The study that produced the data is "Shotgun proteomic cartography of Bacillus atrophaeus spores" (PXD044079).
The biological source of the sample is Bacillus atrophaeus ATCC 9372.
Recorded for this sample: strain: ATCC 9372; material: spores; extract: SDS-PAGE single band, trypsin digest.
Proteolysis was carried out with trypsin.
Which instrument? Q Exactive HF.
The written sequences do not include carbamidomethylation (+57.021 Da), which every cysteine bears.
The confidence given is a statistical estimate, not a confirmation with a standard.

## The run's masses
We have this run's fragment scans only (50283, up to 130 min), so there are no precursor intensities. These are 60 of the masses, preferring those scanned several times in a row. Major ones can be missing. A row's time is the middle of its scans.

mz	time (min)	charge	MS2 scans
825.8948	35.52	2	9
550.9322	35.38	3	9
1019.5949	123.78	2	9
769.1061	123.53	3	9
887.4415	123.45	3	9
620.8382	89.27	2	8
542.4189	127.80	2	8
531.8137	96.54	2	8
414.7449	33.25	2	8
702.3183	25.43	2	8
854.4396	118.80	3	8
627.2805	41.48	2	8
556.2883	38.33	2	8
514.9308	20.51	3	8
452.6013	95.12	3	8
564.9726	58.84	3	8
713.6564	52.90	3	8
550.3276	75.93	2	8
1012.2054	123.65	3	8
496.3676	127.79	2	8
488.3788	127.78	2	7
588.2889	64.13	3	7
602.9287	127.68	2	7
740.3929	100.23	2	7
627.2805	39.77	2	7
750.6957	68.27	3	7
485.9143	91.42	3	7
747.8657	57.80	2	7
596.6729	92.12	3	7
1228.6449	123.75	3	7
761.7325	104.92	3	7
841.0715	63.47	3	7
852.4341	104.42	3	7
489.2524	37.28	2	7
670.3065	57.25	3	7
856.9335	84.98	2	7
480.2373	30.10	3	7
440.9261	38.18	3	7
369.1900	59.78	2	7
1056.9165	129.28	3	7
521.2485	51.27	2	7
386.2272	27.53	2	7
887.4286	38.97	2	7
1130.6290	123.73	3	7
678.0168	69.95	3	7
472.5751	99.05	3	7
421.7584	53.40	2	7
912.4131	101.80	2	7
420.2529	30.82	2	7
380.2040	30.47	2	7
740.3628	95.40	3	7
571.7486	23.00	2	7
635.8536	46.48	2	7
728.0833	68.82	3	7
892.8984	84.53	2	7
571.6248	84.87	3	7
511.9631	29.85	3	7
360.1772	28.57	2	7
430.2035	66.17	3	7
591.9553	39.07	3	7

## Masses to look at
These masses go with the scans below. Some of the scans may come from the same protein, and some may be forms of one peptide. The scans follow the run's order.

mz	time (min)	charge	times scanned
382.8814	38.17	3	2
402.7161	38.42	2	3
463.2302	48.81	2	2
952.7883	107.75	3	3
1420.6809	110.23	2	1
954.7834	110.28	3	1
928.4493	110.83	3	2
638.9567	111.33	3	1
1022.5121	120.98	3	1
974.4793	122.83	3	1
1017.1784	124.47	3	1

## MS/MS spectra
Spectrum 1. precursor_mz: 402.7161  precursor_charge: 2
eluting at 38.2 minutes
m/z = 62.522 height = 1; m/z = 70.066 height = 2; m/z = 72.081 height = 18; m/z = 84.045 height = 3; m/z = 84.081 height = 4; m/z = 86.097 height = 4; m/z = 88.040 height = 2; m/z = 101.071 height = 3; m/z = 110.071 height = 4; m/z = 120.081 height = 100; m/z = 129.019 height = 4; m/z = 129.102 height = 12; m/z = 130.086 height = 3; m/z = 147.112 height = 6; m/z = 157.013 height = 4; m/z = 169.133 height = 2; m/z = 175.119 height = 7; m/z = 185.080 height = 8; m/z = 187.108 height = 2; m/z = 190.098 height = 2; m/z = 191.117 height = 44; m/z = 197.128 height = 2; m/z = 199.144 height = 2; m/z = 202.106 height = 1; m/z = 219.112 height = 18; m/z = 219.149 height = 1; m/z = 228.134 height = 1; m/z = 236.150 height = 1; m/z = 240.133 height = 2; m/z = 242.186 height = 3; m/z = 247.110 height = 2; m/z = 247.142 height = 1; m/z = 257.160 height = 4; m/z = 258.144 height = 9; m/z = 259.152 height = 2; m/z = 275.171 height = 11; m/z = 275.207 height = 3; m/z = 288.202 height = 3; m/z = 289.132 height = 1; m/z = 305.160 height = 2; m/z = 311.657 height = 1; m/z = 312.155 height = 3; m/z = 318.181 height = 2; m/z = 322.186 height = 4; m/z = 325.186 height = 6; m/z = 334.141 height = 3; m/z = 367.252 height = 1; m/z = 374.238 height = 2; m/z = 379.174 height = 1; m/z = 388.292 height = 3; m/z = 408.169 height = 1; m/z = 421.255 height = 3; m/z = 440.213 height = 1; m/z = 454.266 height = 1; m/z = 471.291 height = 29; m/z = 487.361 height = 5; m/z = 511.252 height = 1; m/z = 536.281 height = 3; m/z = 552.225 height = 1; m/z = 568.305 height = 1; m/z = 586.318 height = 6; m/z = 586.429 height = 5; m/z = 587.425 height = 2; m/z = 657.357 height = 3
Match: FADPVQK (0.99)
Peak annotations: 70.066 Imm-P; 72.081 Imm-V; 84.045 Imm-Q-17; 84.081 Imm-K-17; 88.040 Imm-D; 101.071 Imm-Q; 120.081 Imm-F; 129.102 y1-18; 130.086 y1-17; 147.112 y1; 169.133 internal-PV-28; 191.117 a2; 197.128 internal-PV; 219.112 b2; 228.134 internal-VQ; 236.150 y4^2+; 257.160 y2-18; 258.144 y2-17; 275.171 y2; 312.155 internal-DPV; 325.186 internal-PVQ; 334.141 b3; 374.238 y3; 440.213 internal-DPVQ; 454.266 y4-17; 471.291 y4; 568.305 y5-18; 586.318 y5; 657.357 y6

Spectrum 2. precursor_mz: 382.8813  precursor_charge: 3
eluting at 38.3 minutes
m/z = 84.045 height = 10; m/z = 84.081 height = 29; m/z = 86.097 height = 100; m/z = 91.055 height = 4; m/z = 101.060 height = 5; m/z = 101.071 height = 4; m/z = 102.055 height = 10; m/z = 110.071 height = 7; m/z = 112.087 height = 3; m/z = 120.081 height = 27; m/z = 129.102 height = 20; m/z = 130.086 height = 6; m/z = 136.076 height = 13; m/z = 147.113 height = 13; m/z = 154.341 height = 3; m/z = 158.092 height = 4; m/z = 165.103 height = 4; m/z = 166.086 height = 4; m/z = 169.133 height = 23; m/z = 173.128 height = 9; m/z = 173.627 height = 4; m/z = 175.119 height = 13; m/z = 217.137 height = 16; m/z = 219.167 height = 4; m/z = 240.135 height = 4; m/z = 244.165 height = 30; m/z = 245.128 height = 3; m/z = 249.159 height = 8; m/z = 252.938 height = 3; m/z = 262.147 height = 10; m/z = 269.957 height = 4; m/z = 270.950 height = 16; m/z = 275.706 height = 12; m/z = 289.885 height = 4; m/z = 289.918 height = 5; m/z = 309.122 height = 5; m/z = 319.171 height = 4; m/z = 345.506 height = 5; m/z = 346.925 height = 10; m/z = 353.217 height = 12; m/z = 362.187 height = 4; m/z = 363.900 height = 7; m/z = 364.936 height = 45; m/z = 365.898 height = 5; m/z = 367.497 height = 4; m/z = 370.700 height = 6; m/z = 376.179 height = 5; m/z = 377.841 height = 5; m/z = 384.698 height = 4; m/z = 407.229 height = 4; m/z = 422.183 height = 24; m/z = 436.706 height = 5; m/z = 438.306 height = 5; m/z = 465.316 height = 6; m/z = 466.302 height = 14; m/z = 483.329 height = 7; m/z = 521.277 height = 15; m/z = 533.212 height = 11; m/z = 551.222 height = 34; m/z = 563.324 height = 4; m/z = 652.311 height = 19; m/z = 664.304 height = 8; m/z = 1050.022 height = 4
Match: QKLLIECSR (0.99)
Peak annotations: 84.045 Imm-E-18; 84.081 Imm-K-17; 86.097 Imm-L/I; 101.071 a1; 102.055 Imm-E; 112.087 Imm-R-17; 120.081 b2-18^2+; 158.092 y1-17; 175.119 y1; 240.135 b2-17; 245.128 y2-17; 262.147 y2; 353.217 b3-17; 422.183 y3; 465.316 b4-18; 466.302 b4-17; 483.329 b4; 533.212 y4-18; 551.222 y4; 664.304 y5

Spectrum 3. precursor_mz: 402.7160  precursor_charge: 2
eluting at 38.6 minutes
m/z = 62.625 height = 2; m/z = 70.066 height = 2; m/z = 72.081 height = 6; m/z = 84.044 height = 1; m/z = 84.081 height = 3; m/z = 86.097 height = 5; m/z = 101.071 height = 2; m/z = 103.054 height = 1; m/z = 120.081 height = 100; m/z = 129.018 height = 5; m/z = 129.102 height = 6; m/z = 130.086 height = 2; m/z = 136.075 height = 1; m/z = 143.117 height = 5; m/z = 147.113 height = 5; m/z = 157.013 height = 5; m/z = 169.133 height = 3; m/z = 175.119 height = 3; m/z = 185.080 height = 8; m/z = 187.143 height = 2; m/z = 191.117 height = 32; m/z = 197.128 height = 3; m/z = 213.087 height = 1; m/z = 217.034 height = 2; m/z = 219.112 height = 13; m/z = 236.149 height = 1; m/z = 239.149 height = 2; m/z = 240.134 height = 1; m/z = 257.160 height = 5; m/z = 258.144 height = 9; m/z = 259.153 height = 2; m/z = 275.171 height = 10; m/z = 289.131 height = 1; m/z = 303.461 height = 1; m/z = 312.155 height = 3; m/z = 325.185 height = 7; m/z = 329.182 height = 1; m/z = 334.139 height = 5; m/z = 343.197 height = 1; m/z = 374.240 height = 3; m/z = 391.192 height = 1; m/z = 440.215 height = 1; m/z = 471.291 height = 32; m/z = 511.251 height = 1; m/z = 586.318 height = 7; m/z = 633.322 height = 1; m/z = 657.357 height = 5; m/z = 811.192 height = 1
The same precursor as scan 1 and at about the same time. Recurring here: scan 1's b3, y1, y2, y3, y4, y4^2+, y5 and y6.
Match: FADPVQK (0.99)
Peak annotations: 70.066 Imm-P; 72.081 Imm-V; 84.044 Imm-Q-17; 84.081 Imm-K-17; 101.071 Imm-Q; 120.081 Imm-F; 129.102 y1-18; 130.086 y1-17; 147.113 y1; 169.133 internal-PV-28; 191.117 a2; 197.128 internal-PV; 213.087 internal-DP; 219.112 b2; 236.149 y4^2+; 257.160 y2-18; 258.144 y2-17; 275.171 y2; 312.155 internal-DPV; 325.185 internal-PVQ; 329.182 y6^2+; 334.139 b3; 374.240 y3; 440.215 internal-DPVQ; 471.291 y4; 586.318 y5; 657.357 y6

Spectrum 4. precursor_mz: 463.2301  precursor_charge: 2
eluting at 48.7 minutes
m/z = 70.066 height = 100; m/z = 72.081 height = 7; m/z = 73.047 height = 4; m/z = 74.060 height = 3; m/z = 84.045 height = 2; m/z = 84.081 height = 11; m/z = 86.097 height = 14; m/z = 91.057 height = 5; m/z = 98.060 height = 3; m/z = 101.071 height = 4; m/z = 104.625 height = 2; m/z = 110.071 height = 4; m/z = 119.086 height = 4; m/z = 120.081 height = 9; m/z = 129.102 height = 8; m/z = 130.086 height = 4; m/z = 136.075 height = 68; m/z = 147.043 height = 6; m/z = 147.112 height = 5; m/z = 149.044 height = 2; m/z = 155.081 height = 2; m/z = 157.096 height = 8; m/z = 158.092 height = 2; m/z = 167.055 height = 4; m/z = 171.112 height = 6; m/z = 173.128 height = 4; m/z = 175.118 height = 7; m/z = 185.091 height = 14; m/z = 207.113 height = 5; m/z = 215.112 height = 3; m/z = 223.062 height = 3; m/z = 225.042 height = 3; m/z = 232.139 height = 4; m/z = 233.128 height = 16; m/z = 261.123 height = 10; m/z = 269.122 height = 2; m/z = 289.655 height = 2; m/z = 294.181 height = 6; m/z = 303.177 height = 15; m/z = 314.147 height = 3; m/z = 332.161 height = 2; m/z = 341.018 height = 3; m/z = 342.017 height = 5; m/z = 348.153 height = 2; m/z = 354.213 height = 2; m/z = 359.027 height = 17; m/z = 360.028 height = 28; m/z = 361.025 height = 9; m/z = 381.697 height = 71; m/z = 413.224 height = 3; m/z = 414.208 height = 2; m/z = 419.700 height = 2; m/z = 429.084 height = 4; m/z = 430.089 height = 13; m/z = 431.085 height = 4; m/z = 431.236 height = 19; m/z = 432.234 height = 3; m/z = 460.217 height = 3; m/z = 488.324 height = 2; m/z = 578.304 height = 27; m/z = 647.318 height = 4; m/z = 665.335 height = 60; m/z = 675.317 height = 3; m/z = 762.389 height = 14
Match: YPSFQAGR (0.99)
Peak annotations: 70.066 Imm-P; 84.045 Imm-Q-17; 101.071 Imm-Q; 120.081 Imm-F; 136.075 Imm-Y; 157.096 internal-PS-28; 158.092 y1-17; 175.118 y1; 185.091 internal-PS; 215.112 y2-17; 232.139 y2; 233.128 a2; 261.123 b2; 289.655 y5^2+; 303.177 y3; 314.147 internal-PSF-18; 332.161 internal-PSF; 348.153 b3; 381.697 y7^2+; 413.224 y4-18; 414.208 y4-17; 431.236 y4; 460.217 internal-PSFQ; 578.304 y5; 647.318 y6-18; 665.335 y6; 762.389 y7

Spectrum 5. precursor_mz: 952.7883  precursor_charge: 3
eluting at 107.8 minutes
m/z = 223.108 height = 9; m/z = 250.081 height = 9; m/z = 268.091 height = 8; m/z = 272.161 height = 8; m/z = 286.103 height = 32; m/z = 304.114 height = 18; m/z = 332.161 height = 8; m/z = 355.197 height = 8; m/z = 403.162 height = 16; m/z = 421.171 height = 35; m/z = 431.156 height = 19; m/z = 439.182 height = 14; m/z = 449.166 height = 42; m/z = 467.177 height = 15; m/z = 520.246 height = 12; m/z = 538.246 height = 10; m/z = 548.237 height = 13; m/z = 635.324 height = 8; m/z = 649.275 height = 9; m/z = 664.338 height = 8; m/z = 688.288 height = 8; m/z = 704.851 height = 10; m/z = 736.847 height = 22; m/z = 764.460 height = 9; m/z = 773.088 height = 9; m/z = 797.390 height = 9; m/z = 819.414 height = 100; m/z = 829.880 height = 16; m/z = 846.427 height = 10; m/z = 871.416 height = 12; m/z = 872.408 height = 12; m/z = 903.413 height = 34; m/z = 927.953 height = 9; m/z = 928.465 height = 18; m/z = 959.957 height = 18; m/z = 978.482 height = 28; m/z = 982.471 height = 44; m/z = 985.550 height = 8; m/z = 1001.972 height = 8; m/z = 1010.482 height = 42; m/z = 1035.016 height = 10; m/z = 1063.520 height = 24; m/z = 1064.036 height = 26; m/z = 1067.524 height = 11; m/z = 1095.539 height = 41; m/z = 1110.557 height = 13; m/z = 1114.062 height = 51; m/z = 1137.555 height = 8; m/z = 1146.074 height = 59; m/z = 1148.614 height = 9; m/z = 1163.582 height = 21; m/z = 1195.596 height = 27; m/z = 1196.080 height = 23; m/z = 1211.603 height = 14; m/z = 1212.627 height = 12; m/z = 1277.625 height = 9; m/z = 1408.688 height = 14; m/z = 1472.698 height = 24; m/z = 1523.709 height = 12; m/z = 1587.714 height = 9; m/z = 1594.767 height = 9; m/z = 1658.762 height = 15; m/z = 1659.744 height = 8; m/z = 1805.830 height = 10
Match: ESSYVTGITLFADGGM[Oxidation]TKYPSFQAGRG (0.99)
Peak annotations: 272.161 internal-TGI; 286.103 b3-18; 304.114 b3; 332.161 internal-PSF; 439.182 a4; 449.166 b4-18; 467.177 b4; 548.237 b5-18; 635.324 y6; 649.275 b6-18; 704.851 y14-64^2+; 736.847 y14^2+; 819.414 y8; 829.880 y16^2+; 871.416 y17-64^2+; 903.413 y17^2+; 927.953 y18-64^2+; 959.957 y18^2+; 978.482 y19-64^2+; 982.471 y9; 1001.972 y19-17^2+; 1010.482 y19^2+; 1095.539 y21^2+; 1110.557 y10; 1114.062 y22-64^2+; 1137.555 y22-17^2+; 1146.074 y22^2+; 1195.596 y23^2+; 1211.603 y11; 1408.688 y14-64; 1472.698 y14; 1587.714 y15; 1594.767 y16-64; 1658.762 y16; 1805.830 y17

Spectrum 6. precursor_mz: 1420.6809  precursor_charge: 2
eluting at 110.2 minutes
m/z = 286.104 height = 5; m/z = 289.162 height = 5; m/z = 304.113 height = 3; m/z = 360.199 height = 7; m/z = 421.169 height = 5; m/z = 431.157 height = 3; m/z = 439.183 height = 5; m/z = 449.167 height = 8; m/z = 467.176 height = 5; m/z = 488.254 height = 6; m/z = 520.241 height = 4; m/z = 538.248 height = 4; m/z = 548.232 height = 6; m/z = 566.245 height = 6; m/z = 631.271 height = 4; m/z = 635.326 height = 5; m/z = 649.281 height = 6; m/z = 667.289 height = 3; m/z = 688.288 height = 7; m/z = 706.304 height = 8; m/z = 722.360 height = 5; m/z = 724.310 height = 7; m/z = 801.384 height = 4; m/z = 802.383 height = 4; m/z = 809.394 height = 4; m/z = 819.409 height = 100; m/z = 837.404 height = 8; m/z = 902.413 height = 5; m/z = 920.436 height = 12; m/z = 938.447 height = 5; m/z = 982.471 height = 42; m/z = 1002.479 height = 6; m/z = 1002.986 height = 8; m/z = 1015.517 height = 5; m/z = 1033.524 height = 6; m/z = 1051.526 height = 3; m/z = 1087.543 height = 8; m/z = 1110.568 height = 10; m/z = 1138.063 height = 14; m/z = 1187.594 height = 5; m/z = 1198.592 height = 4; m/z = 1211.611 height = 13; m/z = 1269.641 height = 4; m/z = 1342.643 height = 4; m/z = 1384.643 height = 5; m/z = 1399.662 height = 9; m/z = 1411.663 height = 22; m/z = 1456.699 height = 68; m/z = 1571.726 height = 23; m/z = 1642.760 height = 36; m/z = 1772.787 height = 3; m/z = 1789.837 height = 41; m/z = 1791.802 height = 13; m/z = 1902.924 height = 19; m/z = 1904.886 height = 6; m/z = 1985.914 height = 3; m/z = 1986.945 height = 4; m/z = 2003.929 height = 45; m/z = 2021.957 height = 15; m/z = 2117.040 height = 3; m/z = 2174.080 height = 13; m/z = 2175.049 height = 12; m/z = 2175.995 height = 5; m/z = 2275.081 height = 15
Compared with scan 5, this peptide measures about 16.00 Da lighter. Recurring here: scan 5's b3, b4, y6, y8, y9, y10 and y11. Moved by the same mass, divided by the ion's charge: that scan's y14 to 1456.699, y15 to 1571.726, y16 to 1642.760, y17 to 1789.837, y19^2+ to 1002.479.
Match: ESSYVTGITLFADGGMTKYPSFQAGRG (0.99)
Peak annotations: 286.104 b3-18; 289.162 y3; 304.113 b3; 360.199 y4; 439.183 a4; 449.167 b4-18; 467.176 b4; 488.254 y5; 538.248 a5; 548.232 b5-18; 566.245 b5; 635.326 y6; 649.281 b6-18; 667.289 b6; 706.304 b7-18; 722.360 y7; 724.310 b7; 801.384 y8-18; 802.383 y8-17; 819.409 y8; 837.404 b8; 920.436 b9-18; 938.447 b9; 982.471 y9; 1002.479 y19^2+; 1002.986 b19-17^2+; 1033.524 b10-18; 1051.526 b10; 1087.543 y21^2+; 1110.568 y10; 1138.063 y22^2+; 1187.594 y23^2+; 1198.592 b11; 1211.611 y11; 1269.641 b12; 1342.643 y12; 1384.643 b13; 1399.662 y13; 1411.663 precursor-18^2+; 1456.699 y14; 1571.726 y15; 1642.760 y16; 1772.787 y17-17; 1789.837 y17; 1902.924 y18; 1985.914 y19-18; 1986.945 y19-17; 2003.929 y19; 2021.957 b19; 2117.040 y20; 2174.080 y21; 2275.081 y22

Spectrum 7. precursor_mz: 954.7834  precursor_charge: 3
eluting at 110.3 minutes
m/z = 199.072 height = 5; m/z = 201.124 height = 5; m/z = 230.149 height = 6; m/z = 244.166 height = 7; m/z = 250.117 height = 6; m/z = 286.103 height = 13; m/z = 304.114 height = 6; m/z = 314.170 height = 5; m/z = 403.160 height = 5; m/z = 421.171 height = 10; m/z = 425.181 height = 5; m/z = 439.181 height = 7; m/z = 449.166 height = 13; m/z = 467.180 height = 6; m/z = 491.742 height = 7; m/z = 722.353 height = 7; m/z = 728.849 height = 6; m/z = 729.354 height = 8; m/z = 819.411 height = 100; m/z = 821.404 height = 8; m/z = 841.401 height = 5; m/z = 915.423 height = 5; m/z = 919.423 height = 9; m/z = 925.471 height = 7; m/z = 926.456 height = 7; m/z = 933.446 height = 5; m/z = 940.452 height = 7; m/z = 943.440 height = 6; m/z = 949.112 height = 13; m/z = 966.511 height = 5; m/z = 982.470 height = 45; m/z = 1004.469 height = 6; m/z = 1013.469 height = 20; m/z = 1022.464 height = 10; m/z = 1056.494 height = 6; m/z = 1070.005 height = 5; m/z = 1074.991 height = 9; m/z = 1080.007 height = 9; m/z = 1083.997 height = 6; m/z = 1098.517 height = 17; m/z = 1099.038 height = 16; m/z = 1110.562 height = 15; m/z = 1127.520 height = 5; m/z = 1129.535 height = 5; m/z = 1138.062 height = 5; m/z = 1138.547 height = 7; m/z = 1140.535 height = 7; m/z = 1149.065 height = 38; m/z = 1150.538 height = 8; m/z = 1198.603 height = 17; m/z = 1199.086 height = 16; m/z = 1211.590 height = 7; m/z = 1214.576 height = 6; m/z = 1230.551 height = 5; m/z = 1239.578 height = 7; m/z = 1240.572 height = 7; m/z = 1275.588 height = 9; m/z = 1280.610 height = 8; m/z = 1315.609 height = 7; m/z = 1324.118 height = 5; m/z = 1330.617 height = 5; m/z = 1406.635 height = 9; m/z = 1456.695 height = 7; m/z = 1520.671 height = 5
Compared with scan 6, the neutral mass is about 21.98 Da heavier. Shared peaks include that scan's b4, b11, y7, y8, y9, y10, y11 and y14. Moved by the same mass, divided by the ion's charge: that scan's b13 to 1406.635, y19^2+ to 1013.469, y21^2+ to 1098.517, y22^2+ to 1149.065.
Match: ESSYVTGITLFADGGMTKYPSFQAGRG, carrying a sodium ion in place of a proton (+21.982 Da) at an undetermined site (0.90)
Peak annotations: 199.072 b2-18; 201.124 internal-VT; 230.149 internal-TK; 286.103 b3-18; 304.114 b3; 439.181 a4; 449.166 b4-18; 467.180 b4; 491.742 y9^2+; 722.353 y7; 728.849 y14^2+; 729.354 y14^2+ 13C; 819.411 y8; 949.112 precursor-17^3+; 982.470 y9; 1004.469 y19-18^2+; 1013.469 y19^2+; 1022.464 b19^2+; 1070.005 y20^2+; 1098.517 y21^2+; 1110.562 y10; 1140.535 y22-17^2+; 1149.065 y22^2+; 1198.603 b11; 1211.590 y11; 1406.635 b13; 1456.695 y14; 1520.671 b15

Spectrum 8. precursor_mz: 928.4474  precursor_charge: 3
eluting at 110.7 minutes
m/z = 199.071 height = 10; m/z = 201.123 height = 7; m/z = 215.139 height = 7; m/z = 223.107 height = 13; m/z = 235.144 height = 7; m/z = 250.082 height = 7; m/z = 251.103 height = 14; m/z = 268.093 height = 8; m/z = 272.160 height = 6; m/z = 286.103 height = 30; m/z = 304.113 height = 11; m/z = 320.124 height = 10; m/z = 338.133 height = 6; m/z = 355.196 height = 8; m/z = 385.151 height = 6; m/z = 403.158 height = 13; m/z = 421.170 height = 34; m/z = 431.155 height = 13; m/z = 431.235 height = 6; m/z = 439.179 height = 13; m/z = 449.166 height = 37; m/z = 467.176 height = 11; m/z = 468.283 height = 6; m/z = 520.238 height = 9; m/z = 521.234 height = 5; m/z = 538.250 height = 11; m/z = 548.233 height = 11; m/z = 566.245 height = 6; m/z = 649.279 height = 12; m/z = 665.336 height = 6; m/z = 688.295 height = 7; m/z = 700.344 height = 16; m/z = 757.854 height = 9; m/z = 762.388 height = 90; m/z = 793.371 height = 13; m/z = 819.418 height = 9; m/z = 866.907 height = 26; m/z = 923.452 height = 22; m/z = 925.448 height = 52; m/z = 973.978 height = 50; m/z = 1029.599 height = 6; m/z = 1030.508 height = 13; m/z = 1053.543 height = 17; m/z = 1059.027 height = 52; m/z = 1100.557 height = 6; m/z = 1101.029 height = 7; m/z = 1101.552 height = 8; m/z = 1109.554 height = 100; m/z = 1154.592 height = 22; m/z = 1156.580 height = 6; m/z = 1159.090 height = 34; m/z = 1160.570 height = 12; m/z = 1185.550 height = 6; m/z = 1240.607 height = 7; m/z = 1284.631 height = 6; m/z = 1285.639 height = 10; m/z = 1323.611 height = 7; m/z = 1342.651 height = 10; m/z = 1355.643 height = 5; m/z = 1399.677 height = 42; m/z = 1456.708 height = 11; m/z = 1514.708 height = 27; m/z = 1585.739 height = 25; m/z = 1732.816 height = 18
Relative to scan 6, the neutral mass is about 57.03 Da lighter. Recurring here: that scan's b3, b4 and b5. Shifted by that mass: that scan's y5 to 431.235 (y4 here), y7 to 665.336 (y6 here), y8 to 762.388 (y7 here), y9 to 925.448 (y8 here), y10 to 1053.543 (y9 here).
Match: ESSYVTGITLFADGGMTKYPSFQAGR (0.99)
Peak annotations: 199.071 b2-18; 201.123 internal-VT; 215.139 internal-IT; 223.107 internal-SY-28; 251.103 internal-SY; 272.160 internal-TGI; 286.103 b3-18; 304.113 b3; 320.124 internal-SSY-18; 338.133 internal-SSY; 431.235 y4; 439.179 a4; 449.166 b4-18; 467.176 b4; 538.250 a5; 548.233 b5-18; 566.245 b5; 649.279 b6-18; 665.336 y6; 700.344 y13^2+; 757.854 y14^2+; 762.388 y7; 793.371 y15^2+; 866.907 y16^2+; 923.452 y17^2+; 925.448 y8; 973.978 y18^2+; 1030.508 y19^2+; 1053.543 y9; 1059.027 y20^2+; 1100.557 y21-18^2+; 1101.029 y21-17^2+; 1109.554 y21^2+; 1154.592 y10; 1159.090 y22^2+; 1240.607 y23^2+; 1285.639 y11; 1342.651 y12; 1399.677 y13; 1514.708 y14; 1585.739 y15; 1732.816 y16

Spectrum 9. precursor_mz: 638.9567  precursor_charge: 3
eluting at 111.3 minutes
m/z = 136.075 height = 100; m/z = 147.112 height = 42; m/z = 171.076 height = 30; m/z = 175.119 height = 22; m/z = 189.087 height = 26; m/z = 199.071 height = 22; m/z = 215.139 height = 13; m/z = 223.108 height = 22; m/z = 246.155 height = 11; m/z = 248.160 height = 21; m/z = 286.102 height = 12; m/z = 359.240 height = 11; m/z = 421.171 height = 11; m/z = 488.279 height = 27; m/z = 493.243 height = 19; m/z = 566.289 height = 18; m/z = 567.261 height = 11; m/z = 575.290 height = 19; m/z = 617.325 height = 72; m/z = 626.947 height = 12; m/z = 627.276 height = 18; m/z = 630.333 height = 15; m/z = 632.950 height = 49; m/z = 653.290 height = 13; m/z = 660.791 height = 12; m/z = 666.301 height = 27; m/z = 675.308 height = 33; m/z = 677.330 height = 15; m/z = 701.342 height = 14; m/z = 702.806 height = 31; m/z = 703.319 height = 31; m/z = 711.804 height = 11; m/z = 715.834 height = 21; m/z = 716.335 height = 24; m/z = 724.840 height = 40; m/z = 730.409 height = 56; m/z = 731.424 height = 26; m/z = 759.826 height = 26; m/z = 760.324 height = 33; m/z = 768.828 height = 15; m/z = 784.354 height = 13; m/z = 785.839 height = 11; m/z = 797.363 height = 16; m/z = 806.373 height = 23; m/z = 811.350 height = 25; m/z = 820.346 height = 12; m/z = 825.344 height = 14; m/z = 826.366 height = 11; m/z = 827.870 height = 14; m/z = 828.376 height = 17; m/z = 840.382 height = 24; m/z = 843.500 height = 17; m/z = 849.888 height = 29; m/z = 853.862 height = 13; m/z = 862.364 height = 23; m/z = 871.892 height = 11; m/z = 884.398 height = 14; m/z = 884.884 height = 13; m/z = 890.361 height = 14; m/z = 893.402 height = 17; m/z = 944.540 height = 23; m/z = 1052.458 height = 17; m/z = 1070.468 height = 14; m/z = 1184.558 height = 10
Match: ESSYVTGITLFADGGMTK, carrying a potassium ion in place of a proton (+37.956 Da) at an undetermined site (0.40)
Peak annotations: 136.075 Imm-Y; 147.112 y1; 189.087 a2; 199.071 b2-18; 248.160 y2; 286.102 b3-18; 493.243 y5; 632.950 precursor-18^3+; 666.301 y13-18^2+; 675.308 y13^2+; 715.834 y14-18^2+; 716.335 y14-17^2+; 724.840 y14^2+; 797.363 y15-18^2+; 806.373 y15^2+; 849.888 y16^2+; 884.398 y17-18^2+; 884.884 y17-17^2+; 893.402 y17^2+

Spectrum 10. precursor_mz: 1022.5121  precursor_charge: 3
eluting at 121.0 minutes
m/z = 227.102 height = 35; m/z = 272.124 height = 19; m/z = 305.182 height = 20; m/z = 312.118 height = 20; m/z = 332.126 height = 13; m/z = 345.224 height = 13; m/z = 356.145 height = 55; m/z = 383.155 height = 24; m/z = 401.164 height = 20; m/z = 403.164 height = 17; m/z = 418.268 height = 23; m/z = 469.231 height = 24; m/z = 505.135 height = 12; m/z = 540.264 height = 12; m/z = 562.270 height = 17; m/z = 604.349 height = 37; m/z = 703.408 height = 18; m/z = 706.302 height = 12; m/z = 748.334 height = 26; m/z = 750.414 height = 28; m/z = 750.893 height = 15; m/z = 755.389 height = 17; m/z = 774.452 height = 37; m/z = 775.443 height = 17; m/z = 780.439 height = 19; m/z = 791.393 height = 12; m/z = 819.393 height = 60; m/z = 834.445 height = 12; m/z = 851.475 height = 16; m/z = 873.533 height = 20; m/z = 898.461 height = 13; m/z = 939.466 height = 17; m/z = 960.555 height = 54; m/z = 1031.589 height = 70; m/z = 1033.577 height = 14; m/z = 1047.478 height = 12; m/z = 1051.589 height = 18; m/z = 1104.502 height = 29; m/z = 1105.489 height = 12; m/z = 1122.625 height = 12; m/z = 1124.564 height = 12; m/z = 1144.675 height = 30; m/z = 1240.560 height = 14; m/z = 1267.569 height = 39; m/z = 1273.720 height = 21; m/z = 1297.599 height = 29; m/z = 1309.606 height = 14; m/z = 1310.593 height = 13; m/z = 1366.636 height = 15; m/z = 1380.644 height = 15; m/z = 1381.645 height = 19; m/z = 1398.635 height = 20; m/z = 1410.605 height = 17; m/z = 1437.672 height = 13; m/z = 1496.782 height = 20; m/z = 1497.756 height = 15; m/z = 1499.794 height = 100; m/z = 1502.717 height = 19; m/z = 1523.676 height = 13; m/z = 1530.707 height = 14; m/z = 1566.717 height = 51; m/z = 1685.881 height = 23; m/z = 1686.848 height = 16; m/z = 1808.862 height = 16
Match: KDVESM[Oxidation]IPMGYIGEPEEIASVAVWLASK (0.99)
Peak annotations: 227.102 b2-17; 305.182 y3; 356.145 internal-EPE; 418.268 y4; 469.231 internal-PEEI; 540.264 internal-PEEIA; 562.270 internal-PMGYI; 604.349 y5; 703.408 y6; 706.302 b6; 750.414 y14^2+; 755.389 b7-64; 774.452 y7; 791.393 a7; 819.393 b7; 834.445 y16-18^2+; 873.533 y8; 960.555 y9; 1031.589 y10; 1047.478 b9; 1104.502 b10; 1144.675 y11; 1267.569 b11; 1273.720 y12; 1380.644 b12; 1381.645 b12 13C; 1437.672 b13; 1499.794 y14; 1502.717 b14-64; 1566.717 b14; 1685.881 y16

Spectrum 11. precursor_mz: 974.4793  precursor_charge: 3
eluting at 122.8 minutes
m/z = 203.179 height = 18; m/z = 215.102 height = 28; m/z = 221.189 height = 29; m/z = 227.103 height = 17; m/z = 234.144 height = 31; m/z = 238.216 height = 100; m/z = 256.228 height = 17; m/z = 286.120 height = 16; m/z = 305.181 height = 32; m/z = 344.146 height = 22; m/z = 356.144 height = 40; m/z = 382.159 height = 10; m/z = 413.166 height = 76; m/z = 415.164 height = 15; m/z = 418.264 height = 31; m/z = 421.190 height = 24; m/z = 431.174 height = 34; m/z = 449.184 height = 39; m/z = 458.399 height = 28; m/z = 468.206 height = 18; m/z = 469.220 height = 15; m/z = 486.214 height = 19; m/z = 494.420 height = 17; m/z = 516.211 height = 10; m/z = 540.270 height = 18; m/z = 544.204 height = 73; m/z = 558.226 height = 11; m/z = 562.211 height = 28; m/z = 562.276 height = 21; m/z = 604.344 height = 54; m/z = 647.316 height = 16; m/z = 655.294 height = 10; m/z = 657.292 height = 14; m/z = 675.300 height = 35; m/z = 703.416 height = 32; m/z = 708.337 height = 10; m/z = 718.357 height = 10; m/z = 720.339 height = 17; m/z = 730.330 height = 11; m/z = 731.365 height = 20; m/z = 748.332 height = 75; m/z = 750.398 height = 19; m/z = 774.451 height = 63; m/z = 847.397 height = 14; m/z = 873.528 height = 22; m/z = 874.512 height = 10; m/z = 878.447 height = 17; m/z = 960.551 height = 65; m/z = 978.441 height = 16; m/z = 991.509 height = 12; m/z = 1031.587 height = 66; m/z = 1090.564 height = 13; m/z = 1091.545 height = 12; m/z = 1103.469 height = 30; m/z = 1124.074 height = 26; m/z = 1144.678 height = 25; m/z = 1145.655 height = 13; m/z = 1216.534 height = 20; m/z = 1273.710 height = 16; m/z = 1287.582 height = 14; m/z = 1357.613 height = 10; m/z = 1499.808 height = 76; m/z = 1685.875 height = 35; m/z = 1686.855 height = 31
Against scan 10, this peptide measures about 144.10 Da lighter. The peaks in common include that scan's y8, y9, y10, y11, y12, y14, y14^2+ and y16. Moved by the same mass: that scan's b6 to 562.211 (b5 here), b7 to 675.300 (b6 here).
Match: DVESMIPMGYIGEPEEIASVAVWLASK (0.99)
Peak annotations: 215.102 b2; 227.103 internal-EP; 234.144 y2; 286.120 internal-PMG; 305.181 y3; 344.146 b3; 356.144 internal-EPE; 413.166 b4-18; 418.264 y4; 431.174 b4; 449.184 internal-PMGY; 540.270 internal-PEEIA; 544.204 b5-18; 562.211 b5; 604.344 y5; 657.292 b6-18; 675.300 b6; 703.416 y6; 750.398 y14^2+; 774.451 y7; 873.528 y8; 960.551 y9; 1031.587 y10; 1124.074 y21^2+; 1144.678 y11; 1273.710 y12; 1499.808 y14; 1685.875 y16

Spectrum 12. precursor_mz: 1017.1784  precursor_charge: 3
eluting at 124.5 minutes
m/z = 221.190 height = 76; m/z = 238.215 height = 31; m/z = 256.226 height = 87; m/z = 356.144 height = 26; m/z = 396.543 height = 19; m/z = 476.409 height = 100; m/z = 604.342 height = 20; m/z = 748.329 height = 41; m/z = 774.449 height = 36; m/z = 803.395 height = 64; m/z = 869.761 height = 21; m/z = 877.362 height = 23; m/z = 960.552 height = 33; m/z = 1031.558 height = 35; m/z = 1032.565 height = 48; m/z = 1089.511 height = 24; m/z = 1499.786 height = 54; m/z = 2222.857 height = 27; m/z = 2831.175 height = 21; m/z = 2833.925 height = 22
Relative to scan 10, this peptide measures about 16.00 Da lighter. Recurring here: that scan's y5, y7, y9 and y14. Shifted by that mass: scan 10's b7 to 803.395.
Match: KDVESMIPMGYIGEPEEIASVAVWLASK (0.60)
Peak annotations: 356.144 internal-EPE; 604.342 y5; 774.449 y7; 803.395 b7; 960.552 y9; 1499.786 y14

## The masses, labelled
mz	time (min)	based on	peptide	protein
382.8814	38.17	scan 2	QKLLIECSR	Spore coat protein (Insoluble fraction) (A0ABM5LV10)
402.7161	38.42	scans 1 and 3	FADPVQK	Glucose-1-dehydrogenase (A0ABM5M4J9)
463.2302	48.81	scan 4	YPSFQAGR	Glucose-1-dehydrogenase (A0ABM5M4J9)
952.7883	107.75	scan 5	ESSYVTGITLFADGGM[Oxidation]TKYPSFQAGRG	Glucose-1-dehydrogenase (A0ABM5M4J9)
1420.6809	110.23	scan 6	ESSYVTGITLFADGGMTKYPSFQAGRG	Glucose-1-dehydrogenase (A0ABM5M4J9)
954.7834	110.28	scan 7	ESSYVTGITLFADGGMTKYPSFQAGRG with a sodium ion in place of a proton (+21.982 Da); the site is not settled	Glucose-1-dehydrogenase (A0ABM5M4J9)
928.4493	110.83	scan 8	ESSYVTGITLFADGGMTKYPSFQAGR	Glucose-1-dehydrogenase (A0ABM5M4J9)
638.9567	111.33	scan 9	ESSYVTGITLFADGGMTK plus a potassium ion in place of a proton (+37.956 Da), site not determined (only a guess)	Glucose-1-dehydrogenase (A0ABM5M4J9), if the peptide is right
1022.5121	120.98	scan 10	KDVESM[Oxidation]IPMGYIGEPEEIASVAVWLASK	Glucose-1-dehydrogenase (A0ABM5M4J9)
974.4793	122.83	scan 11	DVESMIPMGYIGEPEEIASVAVWLASK	Glucose-1-dehydrogenase (A0ABM5M4J9)
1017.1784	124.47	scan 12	KDVESMIPMGYIGEPEEIASVAVWLASK (uncertain)	Glucose-1-dehydrogenase (A0ABM5M4J9), if the peptide is right

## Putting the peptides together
- Scans 1, 3, 4, 5, 6, 7, 8, 10 and 11: 6 peptides of Glucose-1-dehydrogenase (BATR1942_20675, A0ABM5M4J9). These scans cover residues 200-261 of its 261 residues. Scans 9 and 12 may belong here too.